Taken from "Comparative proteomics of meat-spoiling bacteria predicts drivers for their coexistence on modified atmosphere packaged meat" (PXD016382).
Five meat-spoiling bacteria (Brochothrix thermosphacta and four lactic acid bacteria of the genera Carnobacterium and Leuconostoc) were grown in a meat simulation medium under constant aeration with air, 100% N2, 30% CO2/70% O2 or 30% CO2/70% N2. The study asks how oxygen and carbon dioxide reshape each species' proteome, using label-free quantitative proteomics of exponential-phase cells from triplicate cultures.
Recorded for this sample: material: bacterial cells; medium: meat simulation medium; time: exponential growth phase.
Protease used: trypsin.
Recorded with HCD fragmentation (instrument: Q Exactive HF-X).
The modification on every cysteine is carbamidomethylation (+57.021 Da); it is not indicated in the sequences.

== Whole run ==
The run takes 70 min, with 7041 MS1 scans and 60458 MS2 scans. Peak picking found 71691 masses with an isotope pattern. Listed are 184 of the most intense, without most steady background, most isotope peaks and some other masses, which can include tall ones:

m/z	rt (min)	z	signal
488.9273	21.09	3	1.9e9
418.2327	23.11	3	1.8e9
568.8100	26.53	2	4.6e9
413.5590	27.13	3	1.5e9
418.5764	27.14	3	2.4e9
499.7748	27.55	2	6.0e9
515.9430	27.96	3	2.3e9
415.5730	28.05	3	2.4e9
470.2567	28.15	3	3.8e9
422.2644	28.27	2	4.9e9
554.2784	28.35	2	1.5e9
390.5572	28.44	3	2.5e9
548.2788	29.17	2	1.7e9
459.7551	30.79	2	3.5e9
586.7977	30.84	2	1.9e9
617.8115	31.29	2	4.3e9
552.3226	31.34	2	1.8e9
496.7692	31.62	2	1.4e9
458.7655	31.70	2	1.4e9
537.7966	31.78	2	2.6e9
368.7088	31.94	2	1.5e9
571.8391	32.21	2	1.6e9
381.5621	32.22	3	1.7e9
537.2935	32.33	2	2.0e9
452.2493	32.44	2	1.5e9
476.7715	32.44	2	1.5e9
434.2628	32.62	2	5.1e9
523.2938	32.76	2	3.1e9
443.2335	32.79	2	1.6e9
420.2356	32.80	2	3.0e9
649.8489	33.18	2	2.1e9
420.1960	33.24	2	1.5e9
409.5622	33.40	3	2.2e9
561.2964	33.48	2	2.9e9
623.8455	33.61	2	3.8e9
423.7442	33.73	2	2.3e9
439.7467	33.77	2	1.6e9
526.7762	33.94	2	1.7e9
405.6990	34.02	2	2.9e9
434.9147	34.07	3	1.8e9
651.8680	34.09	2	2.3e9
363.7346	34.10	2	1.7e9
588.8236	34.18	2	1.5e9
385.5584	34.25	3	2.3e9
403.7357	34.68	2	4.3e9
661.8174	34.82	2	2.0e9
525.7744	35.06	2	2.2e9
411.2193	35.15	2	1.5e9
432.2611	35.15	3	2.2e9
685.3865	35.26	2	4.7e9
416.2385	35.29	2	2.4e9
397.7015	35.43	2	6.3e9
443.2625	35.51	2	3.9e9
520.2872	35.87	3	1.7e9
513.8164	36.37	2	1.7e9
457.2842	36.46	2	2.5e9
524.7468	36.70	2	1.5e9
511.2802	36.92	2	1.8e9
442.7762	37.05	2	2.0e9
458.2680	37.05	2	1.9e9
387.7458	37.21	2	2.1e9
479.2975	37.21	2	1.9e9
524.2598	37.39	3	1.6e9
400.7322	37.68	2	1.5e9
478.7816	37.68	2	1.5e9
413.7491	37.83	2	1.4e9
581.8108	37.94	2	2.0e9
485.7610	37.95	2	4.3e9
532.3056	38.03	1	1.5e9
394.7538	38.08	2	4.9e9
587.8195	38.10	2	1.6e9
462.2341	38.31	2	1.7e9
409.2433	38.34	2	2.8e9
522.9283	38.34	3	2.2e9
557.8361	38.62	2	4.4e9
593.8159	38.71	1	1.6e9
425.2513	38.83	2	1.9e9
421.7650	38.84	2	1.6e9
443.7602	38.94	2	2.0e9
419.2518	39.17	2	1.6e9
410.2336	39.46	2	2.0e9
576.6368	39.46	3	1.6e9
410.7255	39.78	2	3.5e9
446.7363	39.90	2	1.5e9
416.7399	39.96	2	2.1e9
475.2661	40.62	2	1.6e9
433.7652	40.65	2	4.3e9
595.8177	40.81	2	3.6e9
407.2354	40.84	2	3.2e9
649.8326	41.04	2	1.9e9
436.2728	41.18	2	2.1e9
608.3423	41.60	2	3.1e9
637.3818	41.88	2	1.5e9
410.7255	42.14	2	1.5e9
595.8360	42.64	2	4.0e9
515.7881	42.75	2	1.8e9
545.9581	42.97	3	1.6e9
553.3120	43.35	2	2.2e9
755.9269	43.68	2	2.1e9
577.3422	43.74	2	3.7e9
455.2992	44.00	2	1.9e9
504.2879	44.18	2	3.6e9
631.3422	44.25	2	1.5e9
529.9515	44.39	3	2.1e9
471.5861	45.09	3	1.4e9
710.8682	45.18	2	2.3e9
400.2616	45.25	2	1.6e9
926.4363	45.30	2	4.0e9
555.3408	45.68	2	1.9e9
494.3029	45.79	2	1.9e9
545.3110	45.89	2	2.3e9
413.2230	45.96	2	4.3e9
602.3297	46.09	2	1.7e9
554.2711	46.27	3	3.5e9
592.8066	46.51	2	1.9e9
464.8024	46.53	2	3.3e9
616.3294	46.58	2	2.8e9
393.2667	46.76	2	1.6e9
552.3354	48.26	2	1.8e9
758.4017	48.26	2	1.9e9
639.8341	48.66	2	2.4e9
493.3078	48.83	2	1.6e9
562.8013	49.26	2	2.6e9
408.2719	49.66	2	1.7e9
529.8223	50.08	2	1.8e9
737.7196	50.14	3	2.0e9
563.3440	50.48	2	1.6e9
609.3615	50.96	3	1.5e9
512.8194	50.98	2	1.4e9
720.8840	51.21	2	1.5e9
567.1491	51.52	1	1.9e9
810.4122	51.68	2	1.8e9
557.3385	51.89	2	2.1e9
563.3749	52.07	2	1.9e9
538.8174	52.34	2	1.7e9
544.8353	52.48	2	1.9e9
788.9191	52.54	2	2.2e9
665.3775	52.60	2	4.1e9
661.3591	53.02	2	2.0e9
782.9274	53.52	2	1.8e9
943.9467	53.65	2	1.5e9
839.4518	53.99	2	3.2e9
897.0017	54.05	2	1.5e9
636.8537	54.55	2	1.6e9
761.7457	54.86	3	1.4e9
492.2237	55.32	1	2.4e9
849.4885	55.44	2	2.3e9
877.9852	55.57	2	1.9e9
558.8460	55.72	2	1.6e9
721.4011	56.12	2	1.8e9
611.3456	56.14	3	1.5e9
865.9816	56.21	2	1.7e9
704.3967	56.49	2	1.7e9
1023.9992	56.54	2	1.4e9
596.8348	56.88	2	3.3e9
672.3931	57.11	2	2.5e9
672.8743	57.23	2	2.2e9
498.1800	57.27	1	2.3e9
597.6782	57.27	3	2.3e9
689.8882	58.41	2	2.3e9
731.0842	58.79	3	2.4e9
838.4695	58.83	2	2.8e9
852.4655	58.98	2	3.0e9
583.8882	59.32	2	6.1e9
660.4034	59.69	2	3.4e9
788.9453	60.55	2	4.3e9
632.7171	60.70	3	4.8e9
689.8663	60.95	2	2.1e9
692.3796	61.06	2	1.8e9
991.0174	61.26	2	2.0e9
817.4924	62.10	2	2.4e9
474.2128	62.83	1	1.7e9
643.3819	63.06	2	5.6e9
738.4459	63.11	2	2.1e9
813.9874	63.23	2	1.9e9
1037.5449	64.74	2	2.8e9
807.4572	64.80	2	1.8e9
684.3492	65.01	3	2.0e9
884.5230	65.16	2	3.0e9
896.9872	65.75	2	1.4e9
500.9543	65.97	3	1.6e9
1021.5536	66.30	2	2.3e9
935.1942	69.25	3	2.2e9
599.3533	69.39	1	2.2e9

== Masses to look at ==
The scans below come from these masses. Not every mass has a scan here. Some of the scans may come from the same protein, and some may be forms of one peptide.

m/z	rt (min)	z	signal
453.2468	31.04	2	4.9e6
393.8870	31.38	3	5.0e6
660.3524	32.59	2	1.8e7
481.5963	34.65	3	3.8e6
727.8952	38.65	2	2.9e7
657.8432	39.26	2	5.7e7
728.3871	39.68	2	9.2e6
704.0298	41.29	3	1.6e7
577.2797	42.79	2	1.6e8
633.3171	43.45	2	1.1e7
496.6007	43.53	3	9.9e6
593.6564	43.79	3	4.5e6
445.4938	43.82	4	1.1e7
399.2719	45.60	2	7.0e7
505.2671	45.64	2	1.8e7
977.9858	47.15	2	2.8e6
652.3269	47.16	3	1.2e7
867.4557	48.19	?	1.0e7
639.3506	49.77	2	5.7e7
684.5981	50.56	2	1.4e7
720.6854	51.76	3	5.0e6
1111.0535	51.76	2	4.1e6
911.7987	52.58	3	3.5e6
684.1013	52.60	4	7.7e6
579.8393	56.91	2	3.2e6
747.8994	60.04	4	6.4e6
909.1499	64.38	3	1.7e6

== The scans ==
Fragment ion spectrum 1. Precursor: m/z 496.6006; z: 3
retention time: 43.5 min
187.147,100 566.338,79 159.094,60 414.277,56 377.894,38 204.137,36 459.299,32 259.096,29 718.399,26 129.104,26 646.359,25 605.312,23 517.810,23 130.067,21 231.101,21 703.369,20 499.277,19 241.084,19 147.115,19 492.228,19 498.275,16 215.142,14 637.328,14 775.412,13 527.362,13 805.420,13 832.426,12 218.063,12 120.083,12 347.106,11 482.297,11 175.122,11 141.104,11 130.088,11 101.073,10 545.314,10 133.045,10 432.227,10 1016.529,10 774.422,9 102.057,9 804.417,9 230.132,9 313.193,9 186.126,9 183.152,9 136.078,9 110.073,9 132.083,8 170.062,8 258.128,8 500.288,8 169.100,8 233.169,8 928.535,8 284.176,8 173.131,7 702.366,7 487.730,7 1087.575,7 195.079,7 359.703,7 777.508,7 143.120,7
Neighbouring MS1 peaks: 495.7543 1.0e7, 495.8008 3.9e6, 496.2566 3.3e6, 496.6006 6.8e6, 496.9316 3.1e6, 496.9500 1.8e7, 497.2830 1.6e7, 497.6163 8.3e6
Annotation: 101.073 Q immonium, 102.057 E immonium, 129.104 y1-H2O, 130.088 y1-NH3, 147.115 y1, 159.094 W immonium, 187.147 a2, 215.142 b2, 313.193 int. PSK, 459.299 y4, 637.328 y10²⁺, 774.422 y6, 1016.529 y8, 1087.575 y9
Top hit: TLWANQWEPSKK [confident, 99%]
Protein: Cytosine-specific methyltransferase (sau3AIM, A0A2X0R2F6)

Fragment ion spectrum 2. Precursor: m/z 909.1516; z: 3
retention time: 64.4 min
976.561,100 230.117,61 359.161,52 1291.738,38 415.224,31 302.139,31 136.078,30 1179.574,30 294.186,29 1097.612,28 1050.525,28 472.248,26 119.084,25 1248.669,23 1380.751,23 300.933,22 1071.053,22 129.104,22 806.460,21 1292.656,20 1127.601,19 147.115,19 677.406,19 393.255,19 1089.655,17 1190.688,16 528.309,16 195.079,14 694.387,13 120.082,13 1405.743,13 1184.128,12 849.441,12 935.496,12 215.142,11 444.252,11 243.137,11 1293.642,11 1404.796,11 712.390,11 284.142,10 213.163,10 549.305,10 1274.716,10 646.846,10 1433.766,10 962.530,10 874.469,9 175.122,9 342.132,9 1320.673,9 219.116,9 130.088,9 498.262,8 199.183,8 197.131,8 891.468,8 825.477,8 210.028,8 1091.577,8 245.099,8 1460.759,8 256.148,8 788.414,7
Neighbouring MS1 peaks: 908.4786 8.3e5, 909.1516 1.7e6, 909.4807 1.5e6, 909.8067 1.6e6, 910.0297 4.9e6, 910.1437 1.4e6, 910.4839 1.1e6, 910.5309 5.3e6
Annotation: 120.082 F immonium, 129.104 y1-H2O, 130.088 y1-NH3, 136.078 Y immonium, 147.115 y1, 197.131 y3²⁺, 230.117 b2, 294.186 y2, 342.132 b3-NH3, 359.161 b3, 393.255 y3, 444.252 a4, 472.248 b4, 677.406 y6, 806.460 y7, 935.496 y8, 1050.525 y9, 1071.053 y18²⁺, 1127.601 y19²⁺, 1179.574 y10, 1184.128 y20²⁺, 1248.669 y21²⁺, 1292.656 y11, 1405.743 y12, 1433.766 b12
Top hit: TQEILSELDKYLLEDEEGNIVFK [fairly confident, 90%]
Protein: Phospholipase A2-like central domain-containing protein (BTBSAS_310006, A0A2X0QXP7)
Apparently also in the isolation window: SDVLITTIPSFNLLSAK (2+), giving 302.139 b3, 415.224 b4, 528.309 b5, 976.561 y9, 1190.688 y11, 1291.738 y12

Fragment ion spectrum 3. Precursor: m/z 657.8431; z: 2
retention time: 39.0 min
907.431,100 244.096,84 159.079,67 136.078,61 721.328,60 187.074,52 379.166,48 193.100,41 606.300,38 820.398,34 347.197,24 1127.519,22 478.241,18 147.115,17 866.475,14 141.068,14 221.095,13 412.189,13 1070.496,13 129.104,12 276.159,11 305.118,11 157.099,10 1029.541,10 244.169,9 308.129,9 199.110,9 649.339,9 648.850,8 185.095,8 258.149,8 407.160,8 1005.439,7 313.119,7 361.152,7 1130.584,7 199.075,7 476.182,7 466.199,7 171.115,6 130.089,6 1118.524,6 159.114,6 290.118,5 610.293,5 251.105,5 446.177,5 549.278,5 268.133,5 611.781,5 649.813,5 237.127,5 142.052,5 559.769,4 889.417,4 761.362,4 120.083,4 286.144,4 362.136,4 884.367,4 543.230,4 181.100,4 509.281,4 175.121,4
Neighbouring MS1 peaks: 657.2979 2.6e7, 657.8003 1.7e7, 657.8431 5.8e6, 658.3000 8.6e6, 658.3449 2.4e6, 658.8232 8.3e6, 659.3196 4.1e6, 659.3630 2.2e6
Annotation: 129.104 y1-H2O, 130.089 y1-NH3, 136.078 Y immonium, 147.115 y1, 157.099 a2, 185.095 b2, 244.169 y2, 258.149 a3, 268.133 b3-H2O, 286.144 b3, 866.475 y8, 1029.541 y9, 1130.584 y10
Top hit: SPTYGYITSTPK [fairly confident, 90%]
Protein: fructokinase (CNY62_00330, A0A1D2LYI5)

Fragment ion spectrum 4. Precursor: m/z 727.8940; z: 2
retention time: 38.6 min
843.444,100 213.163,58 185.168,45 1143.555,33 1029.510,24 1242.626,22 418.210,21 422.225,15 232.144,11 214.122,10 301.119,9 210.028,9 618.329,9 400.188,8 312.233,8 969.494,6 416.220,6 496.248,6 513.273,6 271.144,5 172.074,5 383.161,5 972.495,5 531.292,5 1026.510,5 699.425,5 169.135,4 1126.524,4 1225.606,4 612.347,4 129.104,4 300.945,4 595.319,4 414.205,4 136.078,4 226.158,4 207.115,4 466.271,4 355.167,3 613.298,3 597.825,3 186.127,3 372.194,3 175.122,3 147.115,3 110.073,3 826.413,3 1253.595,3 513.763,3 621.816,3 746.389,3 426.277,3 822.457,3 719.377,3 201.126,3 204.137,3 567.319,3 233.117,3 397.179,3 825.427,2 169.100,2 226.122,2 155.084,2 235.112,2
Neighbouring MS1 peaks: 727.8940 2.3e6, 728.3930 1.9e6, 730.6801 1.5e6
Annotation: 172.074 int. NG, 175.122 y1, 185.168 a2, 186.127 int. VN-CO, 201.126 int. SI, 213.163 b2, 214.122 int. VN, 226.122 int. PQ, 232.144 y2, 271.144 int. VNG, 301.119 int. NGE, 312.233 b3, 355.167 int. EPQ, 400.188 int. VNGE, 418.210 y4, 422.225 y8²⁺, 426.277 b4, 466.271 b5-NH3, 531.292 y5, 595.319 b6-NH3, 612.347 b6, 613.298 y12-NH3²⁺, 618.329 y6, 621.816 y12²⁺, 719.377 p-NH3²⁺, 746.389 y7, 825.427 y8-H2O, 826.413 y8-NH3, 843.444 y8, 972.495 y9, 1029.510 y10, 1126.524 y11-NH3, 1143.555 y11, 1225.606 y12-NH3, 1242.626 y12
Top hit: LVVNGEPQSIGEGR [confident, 99%]
Protein: Ribonuclease 3 (rnc, A0A1D2KVZ1)

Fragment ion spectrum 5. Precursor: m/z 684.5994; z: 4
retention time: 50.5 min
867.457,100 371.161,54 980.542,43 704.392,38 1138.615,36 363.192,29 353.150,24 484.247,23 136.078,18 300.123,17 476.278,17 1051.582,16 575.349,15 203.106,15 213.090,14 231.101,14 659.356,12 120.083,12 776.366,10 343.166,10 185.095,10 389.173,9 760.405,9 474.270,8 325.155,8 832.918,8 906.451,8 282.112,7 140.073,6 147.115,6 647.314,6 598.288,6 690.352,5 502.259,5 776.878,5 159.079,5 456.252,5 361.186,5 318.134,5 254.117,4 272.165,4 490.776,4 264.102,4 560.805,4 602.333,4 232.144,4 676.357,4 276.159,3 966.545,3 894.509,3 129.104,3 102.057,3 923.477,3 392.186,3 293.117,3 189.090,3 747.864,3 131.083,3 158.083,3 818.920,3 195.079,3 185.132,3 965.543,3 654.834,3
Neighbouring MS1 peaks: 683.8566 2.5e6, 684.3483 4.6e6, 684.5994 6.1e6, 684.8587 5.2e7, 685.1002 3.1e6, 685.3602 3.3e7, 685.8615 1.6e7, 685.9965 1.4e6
Annotation: 102.057 E immonium, 120.083 F immonium, 136.078 Y immonium, 232.144 y2, 361.186 y3, 474.270 y4, 598.288 b10²⁺, 602.333 y5, 654.834 b11²⁺, 659.356 y6, 690.352 b12²⁺, 747.864 b13²⁺, 760.405 y7, 832.918 b15²⁺, 906.451 b16²⁺, 923.477 y8
Top hit: GMLVDREEHQIAN[Deamidated]GLFYTGQLEGR with an M+1 precursor [fairly confident, 90%]
Protein: 5'-methylthioadenosine/S-adenosylhomocysteine nucleosidase (mtnN, A0A1D2L038)

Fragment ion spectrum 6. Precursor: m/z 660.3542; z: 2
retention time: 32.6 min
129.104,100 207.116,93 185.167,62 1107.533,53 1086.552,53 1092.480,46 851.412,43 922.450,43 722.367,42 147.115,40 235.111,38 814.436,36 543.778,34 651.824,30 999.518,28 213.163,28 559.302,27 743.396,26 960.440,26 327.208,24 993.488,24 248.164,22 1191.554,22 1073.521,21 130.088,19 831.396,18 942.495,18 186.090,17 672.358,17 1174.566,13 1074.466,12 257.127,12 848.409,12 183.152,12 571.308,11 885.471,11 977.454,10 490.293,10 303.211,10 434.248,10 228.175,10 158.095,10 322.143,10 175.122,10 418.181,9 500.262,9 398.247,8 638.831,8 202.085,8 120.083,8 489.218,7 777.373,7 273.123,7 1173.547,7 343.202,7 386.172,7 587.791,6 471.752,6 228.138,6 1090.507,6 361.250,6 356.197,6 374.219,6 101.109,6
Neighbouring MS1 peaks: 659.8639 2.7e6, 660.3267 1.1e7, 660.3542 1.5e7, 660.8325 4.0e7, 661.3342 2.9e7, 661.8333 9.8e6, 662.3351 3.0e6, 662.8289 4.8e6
Annotation: 158.095 y1-NH3, 175.122 y1, 185.167 a2, 213.163 b2, 257.127 int. NAA, 327.208 b3, 374.219 y3, 386.172 int. NAAE, 398.247 b4, 559.302 y5, 722.367 y6, 851.412 y7, 922.450 y8, 993.488 y9, 1090.507 y10-NH3, 1107.533 y10
Top hit: VINAAEYGQAQR [fairly confident, 90%]
Protein: Cytosine-specific methyltransferase (sau3AIM, A0A2X0R2F6)
Apparently also in the isolation window: SFSGGAAATHMGVK (2+), giving 147.115 y1, 235.111 b2, 322.143 b3, 434.248 y4, 571.308 y5, 672.358 y6, 743.396 y7, 814.436 y8, 885.471 y9, 942.495 y10, 999.518 y11, 1086.552 y12

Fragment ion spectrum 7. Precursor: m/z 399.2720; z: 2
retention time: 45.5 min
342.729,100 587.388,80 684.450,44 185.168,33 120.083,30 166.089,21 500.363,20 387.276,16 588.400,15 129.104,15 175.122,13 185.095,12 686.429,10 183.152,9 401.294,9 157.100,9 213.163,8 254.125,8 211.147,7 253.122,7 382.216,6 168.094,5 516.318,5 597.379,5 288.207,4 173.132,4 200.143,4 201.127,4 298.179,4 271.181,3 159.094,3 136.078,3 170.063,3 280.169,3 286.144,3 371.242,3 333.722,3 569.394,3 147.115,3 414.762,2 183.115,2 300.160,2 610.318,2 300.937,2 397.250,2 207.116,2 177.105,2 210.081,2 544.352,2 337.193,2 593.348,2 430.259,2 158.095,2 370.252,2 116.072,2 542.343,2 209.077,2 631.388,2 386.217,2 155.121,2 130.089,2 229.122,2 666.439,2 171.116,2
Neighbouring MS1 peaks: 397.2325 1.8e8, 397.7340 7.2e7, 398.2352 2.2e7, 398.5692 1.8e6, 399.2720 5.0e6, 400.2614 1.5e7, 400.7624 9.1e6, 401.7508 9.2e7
Annotation: 157.100 int. PS-CO, 158.095 y1-NH3, 173.132 int. SI-CO, 175.122 y1, 183.115 int. SI-H2O, 183.152 a2, 185.095 int. PS, 185.168 int. IV-CO, 201.127 int. SI, 211.147 b2, 213.163 int. IV, 271.181 y2-NH3, 280.169 b3-H2O, 288.207 y2, 298.179 b3, 333.722 y6-H2O²⁺, 342.729 y6²⁺, 370.252 y3-NH3, 387.276 y3, 397.250 int. PSIV, 500.363 y4, 666.439 y6-H2O, 684.450 y6
Top hit: IPSIVIR [confident, 98%]
Protein: 5'-methylthioadenosine/S-adenosylhomocysteine nucleosidase (mtnN, A0A1D2L038)

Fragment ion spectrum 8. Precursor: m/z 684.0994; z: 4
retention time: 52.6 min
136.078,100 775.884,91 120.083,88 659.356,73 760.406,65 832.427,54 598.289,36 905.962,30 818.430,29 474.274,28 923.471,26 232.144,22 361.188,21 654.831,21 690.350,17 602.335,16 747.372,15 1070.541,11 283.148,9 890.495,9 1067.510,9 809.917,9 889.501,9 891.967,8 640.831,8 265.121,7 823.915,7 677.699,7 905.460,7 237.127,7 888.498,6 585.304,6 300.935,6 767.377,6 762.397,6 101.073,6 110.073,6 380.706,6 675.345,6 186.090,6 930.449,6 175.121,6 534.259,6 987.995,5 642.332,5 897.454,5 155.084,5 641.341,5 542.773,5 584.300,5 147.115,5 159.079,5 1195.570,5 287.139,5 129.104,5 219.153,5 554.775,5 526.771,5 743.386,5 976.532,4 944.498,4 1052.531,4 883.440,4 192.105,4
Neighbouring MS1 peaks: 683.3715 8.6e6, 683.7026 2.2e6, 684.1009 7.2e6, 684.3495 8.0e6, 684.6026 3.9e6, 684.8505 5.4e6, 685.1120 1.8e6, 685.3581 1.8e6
Annotation: 101.073 Q immonium, 110.073 H immonium, 120.083 F immonium, 136.078 Y immonium, 159.079 int. TG, 175.121 y1, 186.090 int. AN, 232.144 y2, 237.127 int. YT-CO, 265.121 int. YT, 287.139 int. TGQ, 361.188 y3, 380.706 y7²⁺, 474.274 y4, 526.771 y9-H2O²⁺, 534.259 b9²⁺, 585.304 y5-NH3, 598.289 b10²⁺, 602.335 y5, 641.341 y6-H2O, 642.332 y6-NH3, 654.831 b11²⁺, 659.356 y6, 690.350 b12²⁺, 743.386 y7-NH3, 747.372 b13²⁺, 760.406 y7, 767.377 b14-NH3²⁺, 775.884 b14²⁺, 823.915 b15-NH3²⁺, 832.427 b15²⁺, 897.454 b16-NH3²⁺, 905.460 y8-H2O, 905.962 b16²⁺, 923.471 y8, 930.449 b8, 1052.531 y9-H2O, 1067.510 b9, 1070.541 y9, 1195.570 b10
Top hit: GMLVDREEHQIANGLFYTGQLEGR [confident, 99%]
Protein: 5'-methylthioadenosine/S-adenosylhomocysteine nucleosidase (mtnN, A0A1D2L038)

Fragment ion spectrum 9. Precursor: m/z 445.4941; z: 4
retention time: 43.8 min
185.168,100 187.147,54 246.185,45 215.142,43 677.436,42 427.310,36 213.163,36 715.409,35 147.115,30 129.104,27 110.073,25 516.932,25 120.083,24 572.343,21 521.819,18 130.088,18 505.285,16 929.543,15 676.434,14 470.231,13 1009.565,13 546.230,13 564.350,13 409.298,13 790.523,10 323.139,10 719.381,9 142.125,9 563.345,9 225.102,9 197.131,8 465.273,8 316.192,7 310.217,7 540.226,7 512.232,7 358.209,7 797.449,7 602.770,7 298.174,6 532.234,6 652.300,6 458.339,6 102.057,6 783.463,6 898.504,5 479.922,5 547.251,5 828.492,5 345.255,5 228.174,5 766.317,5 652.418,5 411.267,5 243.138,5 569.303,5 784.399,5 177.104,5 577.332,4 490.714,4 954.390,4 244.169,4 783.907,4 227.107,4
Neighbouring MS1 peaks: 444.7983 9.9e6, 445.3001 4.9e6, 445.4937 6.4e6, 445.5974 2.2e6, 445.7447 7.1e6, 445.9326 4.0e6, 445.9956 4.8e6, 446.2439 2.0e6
Annotation: 102.057 E immonium, 110.073 H immonium, 120.083 F immonium, 129.104 y1-H2O, 130.088 y1-NH3, 147.115 y1, 185.168 a2, 213.163 b2, 228.174 y2-H2O, 246.185 y2, 345.255 y3, 458.339 y4, 479.922 y13³⁺, 505.285 y9²⁺, 652.418 y6, 719.381 y13²⁺, 783.463 y7, 783.907 y14²⁺, 1009.565 y9
Top hit: VIEGFSHPEMGHLVVK [confident, 99%]
Protein: fructokinase (CNY62_00330, A0A1D2LYI5)

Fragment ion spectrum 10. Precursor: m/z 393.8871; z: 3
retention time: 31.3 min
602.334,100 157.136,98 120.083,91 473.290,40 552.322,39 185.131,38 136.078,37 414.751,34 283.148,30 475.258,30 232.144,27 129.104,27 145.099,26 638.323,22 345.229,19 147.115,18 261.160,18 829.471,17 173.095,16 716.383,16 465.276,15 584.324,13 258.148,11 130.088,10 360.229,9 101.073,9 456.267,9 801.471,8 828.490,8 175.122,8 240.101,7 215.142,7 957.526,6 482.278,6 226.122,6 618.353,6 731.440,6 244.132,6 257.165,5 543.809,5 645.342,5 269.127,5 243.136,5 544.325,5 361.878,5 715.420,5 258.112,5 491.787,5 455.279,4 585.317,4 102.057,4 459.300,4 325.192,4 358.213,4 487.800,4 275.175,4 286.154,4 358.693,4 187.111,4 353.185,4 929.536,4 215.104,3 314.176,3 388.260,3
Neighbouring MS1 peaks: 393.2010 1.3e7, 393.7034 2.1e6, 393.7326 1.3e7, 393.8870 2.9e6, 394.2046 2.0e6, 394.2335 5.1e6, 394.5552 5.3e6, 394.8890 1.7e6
Annotation: none
Top hit: no confident match

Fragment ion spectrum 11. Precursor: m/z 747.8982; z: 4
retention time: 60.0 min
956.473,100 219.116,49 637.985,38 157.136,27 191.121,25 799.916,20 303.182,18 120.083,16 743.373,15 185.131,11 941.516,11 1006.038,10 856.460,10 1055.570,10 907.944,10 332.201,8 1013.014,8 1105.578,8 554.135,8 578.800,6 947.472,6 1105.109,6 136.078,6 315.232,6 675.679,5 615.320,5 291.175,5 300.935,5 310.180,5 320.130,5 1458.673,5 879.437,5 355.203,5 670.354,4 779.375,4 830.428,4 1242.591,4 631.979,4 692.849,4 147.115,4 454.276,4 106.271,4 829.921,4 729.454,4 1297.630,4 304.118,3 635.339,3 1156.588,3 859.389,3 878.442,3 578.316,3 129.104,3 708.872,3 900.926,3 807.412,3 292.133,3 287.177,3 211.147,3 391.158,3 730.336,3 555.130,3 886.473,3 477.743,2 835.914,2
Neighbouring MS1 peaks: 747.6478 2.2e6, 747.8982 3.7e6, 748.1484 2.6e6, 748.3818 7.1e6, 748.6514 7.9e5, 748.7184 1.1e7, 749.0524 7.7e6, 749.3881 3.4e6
Annotation: 120.083 F immonium, 136.078 Y immonium, 157.136 a2, 185.131 b2, 303.182 y2, 304.118 int. STD, 355.203 b4-H2O, 578.316 y9²⁺, 692.849 y11²⁺, 743.373 y12²⁺, 779.375 b7, 799.916 y13²⁺, 856.460 y14²⁺, 878.442 b8, 941.516 y16²⁺, 1006.038 y17²⁺, 1055.570 y18²⁺, 1105.109 y19²⁺
Top hit: AISTDYQVVEGLILTNDSFIHRPDQR with an M+1 precursor [fairly confident, 90%]
Protein: 5'-methylthioadenosine/S-adenosylhomocysteine nucleosidase (mtnN, A0A1D2L038)

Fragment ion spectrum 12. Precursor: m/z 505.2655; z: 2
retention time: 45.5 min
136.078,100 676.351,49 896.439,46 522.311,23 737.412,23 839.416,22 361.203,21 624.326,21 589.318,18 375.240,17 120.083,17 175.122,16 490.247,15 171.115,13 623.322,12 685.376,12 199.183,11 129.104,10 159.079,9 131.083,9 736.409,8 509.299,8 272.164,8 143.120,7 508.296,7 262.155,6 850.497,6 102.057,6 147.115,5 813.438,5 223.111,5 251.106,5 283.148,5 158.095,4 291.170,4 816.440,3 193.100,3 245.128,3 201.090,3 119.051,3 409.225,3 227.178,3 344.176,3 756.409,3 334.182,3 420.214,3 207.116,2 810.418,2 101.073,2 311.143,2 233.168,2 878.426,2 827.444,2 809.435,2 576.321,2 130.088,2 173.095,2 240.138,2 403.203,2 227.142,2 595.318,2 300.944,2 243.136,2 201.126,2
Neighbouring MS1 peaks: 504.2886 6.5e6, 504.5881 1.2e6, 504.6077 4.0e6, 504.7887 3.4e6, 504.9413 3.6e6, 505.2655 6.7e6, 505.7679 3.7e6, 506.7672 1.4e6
Annotation: 102.057 E immonium, 136.078 Y immonium, 143.120 a2, 158.095 y1-NH3, 171.115 b2, 175.122 y1, 223.111 int. YS-CO, 251.106 int. YS, 334.182 b3, 344.176 y2-NH3, 361.203 y2, 403.203 b4-H2O, 420.214 y6²⁺, 490.247 y3, 589.318 y4, 676.351 y5, 839.416 y6, 878.426 y7-H2O, 896.439 y7
Top hit: LGYSVEWR [confident, 99%]
Protein: Cytosine-specific methyltransferase (sau3AIM, A0A2X0R2F6)
Apparently also in the isolation window: SAIIDVYAR (2+), giving 159.079 b2, 272.164 b3, 409.225 y3, 508.296 y4, 623.322 y5, 736.409 y6

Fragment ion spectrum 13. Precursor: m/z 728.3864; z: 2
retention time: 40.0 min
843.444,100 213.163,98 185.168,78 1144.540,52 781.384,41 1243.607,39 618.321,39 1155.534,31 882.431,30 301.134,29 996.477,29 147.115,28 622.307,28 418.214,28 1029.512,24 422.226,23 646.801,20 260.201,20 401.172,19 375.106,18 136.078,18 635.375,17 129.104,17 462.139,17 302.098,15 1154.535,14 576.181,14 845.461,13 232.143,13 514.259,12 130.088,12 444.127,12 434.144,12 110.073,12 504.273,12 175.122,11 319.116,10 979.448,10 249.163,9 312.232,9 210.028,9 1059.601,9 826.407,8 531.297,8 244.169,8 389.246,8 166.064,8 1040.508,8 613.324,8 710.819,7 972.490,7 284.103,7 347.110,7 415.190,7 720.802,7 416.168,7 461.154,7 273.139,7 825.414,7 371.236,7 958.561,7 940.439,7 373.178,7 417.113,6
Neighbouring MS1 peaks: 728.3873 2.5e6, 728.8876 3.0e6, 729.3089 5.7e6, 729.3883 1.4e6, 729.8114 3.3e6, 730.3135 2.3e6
Relative to scan 4, the neutral mass is about 0.98 Da heavier. Shared peaks include that scan's y1, y2, y4, y5, y8, y8²⁺, y9 and y10. Moved by the same mass, divided by the ion's charge: that scan's b6 to 613.324, y11 to 1144.540, y12 to 1243.607, y12²⁺ to 622.307.
Annotation: 175.122 y1, 185.168 a2, 213.163 b2, 232.143 y2, 312.232 b3, 401.172 int. VN[Deamidated]GE, 418.214 y4, 422.226 y8²⁺, 531.297 y5, 613.324 b6, 622.307 y12²⁺, 843.444 y8, 972.490 y9, 1029.512 y10, 1144.540 y11, 1243.607 y12
Top hit: LVVN[Deamidated]GEPQSIGEGR [confident, 99%]
Protein: Ribonuclease 3 (rnc, A0A1D2KVZ1)

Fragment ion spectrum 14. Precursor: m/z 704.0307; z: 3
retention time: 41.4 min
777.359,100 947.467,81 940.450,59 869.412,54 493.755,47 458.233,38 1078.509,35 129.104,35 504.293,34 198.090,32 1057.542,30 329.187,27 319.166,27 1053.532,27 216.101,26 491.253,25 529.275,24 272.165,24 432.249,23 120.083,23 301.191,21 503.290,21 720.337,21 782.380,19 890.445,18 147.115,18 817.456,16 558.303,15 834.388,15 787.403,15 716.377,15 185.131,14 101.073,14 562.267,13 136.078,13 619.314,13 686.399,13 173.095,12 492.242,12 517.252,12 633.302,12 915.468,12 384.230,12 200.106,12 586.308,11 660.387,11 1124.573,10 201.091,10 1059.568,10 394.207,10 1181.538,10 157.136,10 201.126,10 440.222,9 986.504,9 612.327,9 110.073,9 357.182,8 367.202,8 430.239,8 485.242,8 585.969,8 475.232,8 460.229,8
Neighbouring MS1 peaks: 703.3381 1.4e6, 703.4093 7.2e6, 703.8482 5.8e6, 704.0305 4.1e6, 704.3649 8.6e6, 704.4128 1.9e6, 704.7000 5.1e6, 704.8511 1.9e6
Annotation: 101.073 Q immonium, 129.104 y1-H2O, 136.078 Y immonium, 147.115 y1, 272.165 int. LAS, 301.191 b3, 384.230 int. QAAL, 394.207 b8²⁺, 430.239 b4, 458.233 b9²⁺, 485.242 b10-NH3²⁺, 491.253 y4, 493.755 b10²⁺, 529.275 b11²⁺, 612.327 b13-H2O²⁺, 619.314 y5, 782.380 y6, 787.403 b8, 869.412 y7, 915.468 b9, 940.450 y8, 986.504 b10, 1053.532 y9, 1057.542 b11, 1124.573 y10
Top hit: KTAEQSAAQAALASYQSQEK [confident, 99%]
Protein: Ribonuclease 3 (rnc, A0A1D2KVZ1)

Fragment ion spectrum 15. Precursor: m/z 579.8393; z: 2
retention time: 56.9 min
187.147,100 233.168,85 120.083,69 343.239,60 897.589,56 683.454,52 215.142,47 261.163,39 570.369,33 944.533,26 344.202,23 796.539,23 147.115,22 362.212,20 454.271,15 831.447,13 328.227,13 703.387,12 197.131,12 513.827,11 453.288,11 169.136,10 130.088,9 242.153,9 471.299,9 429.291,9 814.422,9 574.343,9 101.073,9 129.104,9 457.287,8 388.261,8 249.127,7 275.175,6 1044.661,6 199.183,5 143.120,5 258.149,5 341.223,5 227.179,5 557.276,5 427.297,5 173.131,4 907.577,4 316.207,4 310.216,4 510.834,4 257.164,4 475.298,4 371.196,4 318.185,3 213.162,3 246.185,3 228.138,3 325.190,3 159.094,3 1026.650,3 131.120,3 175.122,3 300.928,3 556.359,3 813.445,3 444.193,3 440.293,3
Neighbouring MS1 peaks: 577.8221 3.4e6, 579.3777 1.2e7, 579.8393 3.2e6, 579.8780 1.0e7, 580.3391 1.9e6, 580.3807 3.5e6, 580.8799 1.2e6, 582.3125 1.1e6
Annotation: 101.073 Q immonium, 129.104 y1-H2O, 130.088 y1-NH3, 147.115 y1, 159.094 W immonium, 187.147 a2, 197.131 b2-H2O, 215.142 b2, 257.164 y2-H2O, 258.149 y2-NH3, 275.175 y2, 310.216 b3-H2O, 328.227 b3, 371.196 int. LQE, 388.261 y3, 444.193 int. QEW, 557.276 int. LQEW, 574.343 y4, 703.387 y5, 814.422 y6-NH3, 831.447 y6, 944.533 y7
Top hit: TLLQEWLQK [confident, 99%]
Protein: Ribonuclease 3 (rnc, A0A1D2KVZ1)
Apparently also in the isolation window: LFTILVQPVK (2+), giving 246.185 y2, 261.163 b2, 343.239 y3, 362.212 b3, 471.299 y4, 475.298 b4, 570.369 y5, 683.454 y6, 796.539 y7, 897.589 y8, 1044.661 y9

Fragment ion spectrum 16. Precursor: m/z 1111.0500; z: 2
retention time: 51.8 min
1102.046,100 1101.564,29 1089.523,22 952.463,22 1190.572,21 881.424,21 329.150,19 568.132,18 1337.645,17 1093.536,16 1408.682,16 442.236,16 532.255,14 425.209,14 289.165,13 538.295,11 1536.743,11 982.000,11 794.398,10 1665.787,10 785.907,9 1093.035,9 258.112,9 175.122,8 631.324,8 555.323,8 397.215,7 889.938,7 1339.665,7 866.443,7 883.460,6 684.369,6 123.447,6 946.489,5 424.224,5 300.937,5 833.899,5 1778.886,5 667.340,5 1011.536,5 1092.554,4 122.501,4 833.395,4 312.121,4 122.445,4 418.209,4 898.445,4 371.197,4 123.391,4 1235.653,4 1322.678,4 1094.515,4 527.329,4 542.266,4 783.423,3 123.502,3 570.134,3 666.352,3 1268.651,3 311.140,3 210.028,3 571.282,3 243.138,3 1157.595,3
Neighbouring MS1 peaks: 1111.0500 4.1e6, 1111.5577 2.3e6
Annotation: 175.122 y1, 243.138 int. LE, 258.112 b2, 289.165 y2, 311.140 b3-H2O, 312.121 b3-NH3, 329.150 b3, 371.197 int. LEQ, 418.209 y3, 424.224 b4-H2O, 425.209 b4-NH3, 442.236 b4, 527.329 a5, 532.255 y4, 538.295 b5-NH3, 555.323 b5, 631.324 y5, 666.352 b6-H2O, 667.340 b6-NH3, 684.369 b6, 794.398 y6, 833.395 y14²⁺, 833.899 y14²⁺ M+1, 866.443 b8-NH3, 881.424 y7, 883.460 b8, 889.938 y15²⁺, 946.489 y16²⁺, 952.463 y8, 982.000 y17²⁺, 1089.523 y9, 1102.046 p-NH3²⁺, 1190.572 y10, 1268.651 b11, 1337.645 y11, 1408.682 y12, 1536.743 y13, 1665.787 y14, 1778.886 y15
Top hit: QEALLEQAFTHASYVNENR with an M+1 precursor [confident, 99%]
Protein: Ribonuclease 3 (rnc, A0A1D2KVZ1)

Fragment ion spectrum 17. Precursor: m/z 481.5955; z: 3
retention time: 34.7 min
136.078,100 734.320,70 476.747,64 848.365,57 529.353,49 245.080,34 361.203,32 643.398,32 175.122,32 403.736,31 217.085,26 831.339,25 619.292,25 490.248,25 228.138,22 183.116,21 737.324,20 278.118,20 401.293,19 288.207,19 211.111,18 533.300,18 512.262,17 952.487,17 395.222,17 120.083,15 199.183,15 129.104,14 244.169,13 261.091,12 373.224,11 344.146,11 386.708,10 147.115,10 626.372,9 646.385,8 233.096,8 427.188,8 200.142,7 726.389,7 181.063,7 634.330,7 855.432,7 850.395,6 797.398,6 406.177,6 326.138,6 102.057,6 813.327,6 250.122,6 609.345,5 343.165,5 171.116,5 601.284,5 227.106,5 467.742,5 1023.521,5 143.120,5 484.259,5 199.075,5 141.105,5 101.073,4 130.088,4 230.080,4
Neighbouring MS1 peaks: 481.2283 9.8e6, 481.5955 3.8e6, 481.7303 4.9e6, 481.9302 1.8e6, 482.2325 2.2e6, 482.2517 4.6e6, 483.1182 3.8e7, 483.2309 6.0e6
Annotation: 129.104 y1-H2O, 130.088 y1-NH3, 136.078 Y immonium, 147.115 y1, 244.169 y2, 533.300 y5, 634.330 b6, 646.385 y6, 797.398 b7
Top hit: KSPTYGYITSTPK [fairly confident, 90%]
Protein: fructokinase (CNY62_00330, A0A1D2LYI5)

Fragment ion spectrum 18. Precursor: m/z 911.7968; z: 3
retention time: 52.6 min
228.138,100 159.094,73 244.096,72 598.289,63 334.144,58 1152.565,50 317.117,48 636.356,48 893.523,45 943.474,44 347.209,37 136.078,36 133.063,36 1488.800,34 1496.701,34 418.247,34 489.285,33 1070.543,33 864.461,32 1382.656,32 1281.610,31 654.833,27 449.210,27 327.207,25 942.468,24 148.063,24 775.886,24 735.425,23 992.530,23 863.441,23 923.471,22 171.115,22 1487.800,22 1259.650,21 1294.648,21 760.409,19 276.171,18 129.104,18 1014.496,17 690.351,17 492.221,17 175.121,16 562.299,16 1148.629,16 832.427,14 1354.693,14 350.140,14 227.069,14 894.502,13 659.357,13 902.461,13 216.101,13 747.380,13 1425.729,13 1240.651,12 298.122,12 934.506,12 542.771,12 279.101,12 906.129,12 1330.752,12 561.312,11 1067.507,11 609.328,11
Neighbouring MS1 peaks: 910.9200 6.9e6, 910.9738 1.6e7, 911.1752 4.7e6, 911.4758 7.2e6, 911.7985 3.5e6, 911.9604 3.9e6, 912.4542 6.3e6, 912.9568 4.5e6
The same neutral mass as scan 8, in a different charge state and at about the same time. Shared peaks include scan 8's b13²⁺, b14²⁺, b15²⁺, y1, y6, y7, y8 and y9.
Annotation: 136.078 Y immonium, 175.121 y1, 598.289 b10²⁺, 654.833 b11²⁺, 659.357 y6, 690.351 b12²⁺, 747.380 b13²⁺, 760.409 y7, 775.886 b14²⁺, 832.427 b15²⁺, 906.129 p-NH3³⁺, 923.471 y8, 1067.507 b9, 1070.543 y9, 1240.651 y11, 1354.693 y12, 1425.729 y13
Top hit: GMLVDREEHQIANGLFYTGQLEGR [confident, 98%]
Protein: 5'-methylthioadenosine/S-adenosylhomocysteine nucleosidase (mtnN, A0A1D2L038)
Apparently also in the isolation window: INVNTECQEVFAAATR (2+), giving 228.138 b2, 276.171 y2, 327.207 b3, 347.209 y3, 418.247 y4, 489.285 y5, 636.356 y6, 735.425 y7, 992.530 y9, 1152.565 y10, 1281.610 y11, 1382.656 y12, 1496.701 y13

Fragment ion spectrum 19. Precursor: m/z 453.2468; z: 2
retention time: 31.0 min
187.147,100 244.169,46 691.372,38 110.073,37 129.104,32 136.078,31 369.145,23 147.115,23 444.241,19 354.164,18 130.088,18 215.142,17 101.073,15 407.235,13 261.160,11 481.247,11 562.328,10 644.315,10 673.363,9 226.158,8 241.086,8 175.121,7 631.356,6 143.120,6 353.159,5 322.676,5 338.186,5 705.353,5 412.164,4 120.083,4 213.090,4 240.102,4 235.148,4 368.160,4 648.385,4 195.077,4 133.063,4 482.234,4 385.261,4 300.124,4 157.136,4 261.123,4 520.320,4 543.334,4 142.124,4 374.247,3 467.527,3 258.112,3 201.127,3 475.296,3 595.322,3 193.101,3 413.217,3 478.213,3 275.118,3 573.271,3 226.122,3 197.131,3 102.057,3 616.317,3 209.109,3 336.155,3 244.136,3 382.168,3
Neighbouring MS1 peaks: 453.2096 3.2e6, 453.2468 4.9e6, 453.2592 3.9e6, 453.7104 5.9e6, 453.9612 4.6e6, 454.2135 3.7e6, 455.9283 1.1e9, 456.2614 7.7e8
Annotation: 101.073 a1, 102.057 E immonium, 129.104 y1-H2O, 130.088 y1-NH3, 136.078 Y immonium, 147.115 y1, 226.158 y2-H2O, 240.102 b2-H2O, 241.086 b2-NH3, 244.169 y2, 258.112 b2, 368.160 b3-H2O, 369.145 b3-NH3, 407.235 y3, 444.241 p-H2O²⁺, 481.247 b4-H2O, 482.234 b4-NH3, 520.320 y4, 631.356 y5-NH3, 644.315 b5-H2O, 648.385 y5
Top hit: QEQLYPK [confident, 99%]
Protein: fructokinase (CNY62_00330, A0A1D2LYI5)

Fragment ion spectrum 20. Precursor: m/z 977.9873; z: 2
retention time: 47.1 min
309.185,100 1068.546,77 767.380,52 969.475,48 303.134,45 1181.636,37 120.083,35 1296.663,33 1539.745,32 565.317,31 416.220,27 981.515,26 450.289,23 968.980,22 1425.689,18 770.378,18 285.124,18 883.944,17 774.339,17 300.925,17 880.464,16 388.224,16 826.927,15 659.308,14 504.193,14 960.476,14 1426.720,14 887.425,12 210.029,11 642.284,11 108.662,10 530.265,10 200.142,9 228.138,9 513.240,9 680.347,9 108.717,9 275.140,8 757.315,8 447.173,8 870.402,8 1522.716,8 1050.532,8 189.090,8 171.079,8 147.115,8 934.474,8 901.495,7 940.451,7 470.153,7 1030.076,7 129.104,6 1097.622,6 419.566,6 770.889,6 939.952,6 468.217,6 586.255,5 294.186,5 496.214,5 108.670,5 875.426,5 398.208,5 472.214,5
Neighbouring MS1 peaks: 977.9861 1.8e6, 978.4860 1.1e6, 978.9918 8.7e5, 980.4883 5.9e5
Annotation: 120.083 F immonium, 129.104 y1-H2O, 147.115 y1, 171.079 b2-H2O, 189.090 b2, 200.142 int. NL-CO, 228.138 int. NL, 275.140 a3, 285.124 b3-H2O, 294.186 y2, 303.134 b3, 388.224 a4, 398.208 b4-H2O, 416.220 b4, 450.289 y3, 472.214 int. LNED, 513.240 b5-NH3, 530.265 b5, 565.317 y4, 642.284 b6-NH3, 659.308 b6, 680.347 y5, 757.315 b7-NH3, 767.380 y6, 770.378 y13²⁺, 774.339 b7, 826.927 y14²⁺, 870.402 b8-NH3, 875.426 y15-NH3²⁺, 880.464 y7, 883.944 y15²⁺, 887.425 b8, 934.474 y16²⁺, 968.980 p-H2O²⁺, 969.475 p-NH3²⁺, 981.515 y8, 1050.532 y9-H2O, 1068.546 y9, 1181.636 y10, 1296.663 y11, 1522.716 y13-NH3, 1539.745 y13
Top hit: STNLNEDISTISDDRFK [confident, 99%]
Protein: Cytosine-specific methyltransferase (sau3AIM, A0A2X0R2F6)

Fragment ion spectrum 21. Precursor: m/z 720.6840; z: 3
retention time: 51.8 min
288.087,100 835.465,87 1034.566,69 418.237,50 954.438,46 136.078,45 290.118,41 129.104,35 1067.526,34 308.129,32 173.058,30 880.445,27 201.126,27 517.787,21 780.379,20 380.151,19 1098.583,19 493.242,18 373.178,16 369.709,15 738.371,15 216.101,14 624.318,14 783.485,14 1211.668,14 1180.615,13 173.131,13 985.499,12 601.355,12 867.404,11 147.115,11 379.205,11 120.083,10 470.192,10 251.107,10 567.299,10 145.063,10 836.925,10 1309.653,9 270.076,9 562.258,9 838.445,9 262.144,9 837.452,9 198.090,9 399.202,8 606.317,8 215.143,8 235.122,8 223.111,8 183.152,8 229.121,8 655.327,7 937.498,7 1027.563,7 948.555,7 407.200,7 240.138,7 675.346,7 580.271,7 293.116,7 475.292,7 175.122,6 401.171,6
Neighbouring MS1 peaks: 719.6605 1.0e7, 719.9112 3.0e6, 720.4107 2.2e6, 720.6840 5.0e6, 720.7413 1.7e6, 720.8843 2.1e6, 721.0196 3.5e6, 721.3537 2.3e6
Annotation: 129.104 y1-H2O, 136.078 Y immonium, 145.063 a2, 147.115 y1, 173.058 b2, 262.144 y2, 270.076 b3-H2O, 288.087 b3, 373.178 a4, 380.151 int. SYE, 399.202 y3, 401.171 b4, 470.192 b5-H2O, 567.299 y5, 606.317 y6-H2O, 624.318 y6, 655.327 y12²⁺, 738.371 y7, 780.379 y14²⁺, 836.925 y15²⁺, 867.404 y8, 880.445 y16²⁺, 954.438 y9, 985.499 y18-H2O²⁺, 1067.526 y10, 1180.615 y11, 1309.653 y12
Top hit: DGDISISYEILSENGPAHDK [confident, 99%]
Protein: Ribonuclease 3 (rnc, A0A1D2KVZ1)
Apparently also in the isolation window: GSYVPVADTISGFK (2+), giving 308.129 b3, 407.200 b4, 838.445 y8, 1034.566 y10

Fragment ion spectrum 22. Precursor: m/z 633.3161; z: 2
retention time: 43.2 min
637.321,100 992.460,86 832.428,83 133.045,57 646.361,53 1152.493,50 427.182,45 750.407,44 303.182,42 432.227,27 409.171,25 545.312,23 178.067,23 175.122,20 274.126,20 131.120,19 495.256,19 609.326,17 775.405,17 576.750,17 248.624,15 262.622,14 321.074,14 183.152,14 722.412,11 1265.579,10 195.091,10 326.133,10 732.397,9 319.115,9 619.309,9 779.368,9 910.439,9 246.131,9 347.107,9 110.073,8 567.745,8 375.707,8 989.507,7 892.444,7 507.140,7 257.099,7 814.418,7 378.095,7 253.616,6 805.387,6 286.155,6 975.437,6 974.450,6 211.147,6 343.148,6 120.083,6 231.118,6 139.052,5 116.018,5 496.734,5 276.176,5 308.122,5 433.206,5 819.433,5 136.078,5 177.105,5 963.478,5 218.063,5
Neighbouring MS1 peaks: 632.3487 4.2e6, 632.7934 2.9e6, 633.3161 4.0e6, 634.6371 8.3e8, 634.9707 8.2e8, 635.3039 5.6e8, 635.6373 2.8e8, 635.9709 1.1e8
Annotation: 120.083 F immonium, 136.078 Y immonium, 495.256 y8²⁺, 779.368 y6, 892.444 y7, 989.507 y8
Top hit: EFPIENEPYK [fairly confident, 90%]
Protein: Cytosine-specific methyltransferase (sau3AIM, A0A2X0R2F6)

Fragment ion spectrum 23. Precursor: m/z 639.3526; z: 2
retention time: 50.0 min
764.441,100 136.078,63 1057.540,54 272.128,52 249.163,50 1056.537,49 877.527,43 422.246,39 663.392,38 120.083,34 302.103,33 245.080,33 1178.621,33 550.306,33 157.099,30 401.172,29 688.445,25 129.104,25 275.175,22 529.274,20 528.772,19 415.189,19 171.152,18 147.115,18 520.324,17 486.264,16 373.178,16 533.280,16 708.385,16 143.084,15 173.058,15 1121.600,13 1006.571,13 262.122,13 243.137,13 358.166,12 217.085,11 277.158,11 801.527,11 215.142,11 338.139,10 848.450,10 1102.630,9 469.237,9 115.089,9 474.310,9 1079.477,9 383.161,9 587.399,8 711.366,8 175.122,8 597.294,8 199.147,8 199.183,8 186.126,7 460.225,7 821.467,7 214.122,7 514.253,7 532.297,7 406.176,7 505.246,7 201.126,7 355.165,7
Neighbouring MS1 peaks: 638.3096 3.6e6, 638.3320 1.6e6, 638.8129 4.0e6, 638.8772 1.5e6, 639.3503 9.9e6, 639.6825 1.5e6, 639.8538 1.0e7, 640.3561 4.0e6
Annotation: 120.083 F immonium, 129.104 a2, 147.115 y1, 157.099 b2, 173.058 int. GD, 201.126 y2-NH3, 215.142 int. LT, 217.085 int. DE-CO, 243.137 int. EL, 245.080 int. DE, 272.128 b3, 275.175 y3, 302.103 int. GDE, 358.166 int. DEL, 373.178 a4, 383.161 b4-H2O, 401.172 b4, 415.189 int. GDEL, 422.246 y4, 486.264 a5, 514.253 b5, 533.280 y5-NH3, 550.306 y5, 597.294 b6-H2O, 663.392 y6, 764.441 y7, 877.527 y8, 1006.571 y9, 1121.600 y10, 1178.621 y11
Top hit: VGDELTIQFGAK [confident, 99%]
Protein: RQC P-site tRNA stabilizing factor (hslR, A0A1D2L6X0)
Apparently also in the isolation window: AAADELGMPLYK (2+), giving 143.084 b2, 214.122 b3, 520.324 y4, 708.385 y6, 821.467 y7

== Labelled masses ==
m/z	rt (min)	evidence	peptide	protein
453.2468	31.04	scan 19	QEQLYPK	fructokinase (A0A1D2LYI5)
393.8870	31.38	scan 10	no label	-
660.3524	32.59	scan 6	VINAAEYGQAQR	sau3AIM
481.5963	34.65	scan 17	KSPTYGYITSTPK	fructokinase (A0A1D2LYI5)
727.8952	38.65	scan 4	LVVNGEPQSIGEGR	rnc
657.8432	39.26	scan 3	SPTYGYITSTPK	fructokinase (A0A1D2LYI5)
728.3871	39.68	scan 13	LVVN[Deamidated]GEPQSIGEGR	rnc
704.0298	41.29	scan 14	KTAEQSAAQAALASYQSQEK	rnc
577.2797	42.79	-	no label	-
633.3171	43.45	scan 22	EFPIENEPYK	sau3AIM
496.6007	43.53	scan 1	TLWANQWEPSKK	sau3AIM
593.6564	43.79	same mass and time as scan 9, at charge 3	VIEGFSHPEMGHLVVK	fructokinase (A0A1D2LYI5)
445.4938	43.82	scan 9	VIEGFSHPEMGHLVVK	fructokinase (A0A1D2LYI5)
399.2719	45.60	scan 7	IPSIVIR	mtnN
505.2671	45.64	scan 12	LGYSVEWR	sau3AIM
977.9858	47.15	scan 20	STNLNEDISTISDDRFK	sau3AIM
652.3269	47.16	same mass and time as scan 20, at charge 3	STNLNEDISTISDDRFK	sau3AIM
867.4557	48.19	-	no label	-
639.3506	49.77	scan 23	VGDELTIQFGAK	hslR
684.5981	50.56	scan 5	GMLVDREEHQIAN[Deamidated]GLFYTGQLEGR with an M+1 precursor	mtnN
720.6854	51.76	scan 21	DGDISISYEILSENGPAHDK	rnc
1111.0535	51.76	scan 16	QEALLEQAFTHASYVNENR with an M+1 precursor	rnc
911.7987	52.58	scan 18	GMLVDREEHQIANGLFYTGQLEGR	mtnN
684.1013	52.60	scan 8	GMLVDREEHQIANGLFYTGQLEGR	mtnN
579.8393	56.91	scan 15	TLLQEWLQK	rnc
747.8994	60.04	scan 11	AISTDYQVVEGLILTNDSFIHRPDQR with an M+1 precursor	mtnN
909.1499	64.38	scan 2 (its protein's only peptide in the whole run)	TQEILSELDKYLLEDEEGNIVFK	Phospholipase A2-like central domain-containing protein (A0A2X0QXP7) (rests on one peptide)

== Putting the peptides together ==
- Scans 1, 6, 12, 20 and 22: 5 peptides of Cytosine-specific methyltransferase (sau3AIM, A0A2X0R2F6). These scans cover residues 32-43, 58-74, 155-174 and 211-220 of its 404 residues.
- Scans 3, 9, 17 and 19: 4 peptides of fructokinase (CNY62_00330, A0A1D2LYI5). These scans cover residues 67-79, 143-158 and 235-241 of its 286 residues.
- Scans 4, 13, 14, 15, 16 and 21: 5 peptides of Ribonuclease 3 (rnc, A0A1D2KVZ1). These scans cover residues 17-35, 162-190, 196-209 and 212-231 of its 233 residues.
- Scans 5, 7, 8, 11 and 18: 3 peptides of 5'-methylthioadenosine/S-adenosylhomocysteine nucleosidase (mtnN, A0A1D2L038). These scans cover residues 18-41, 135-160 and 189-195 of its 232 residues.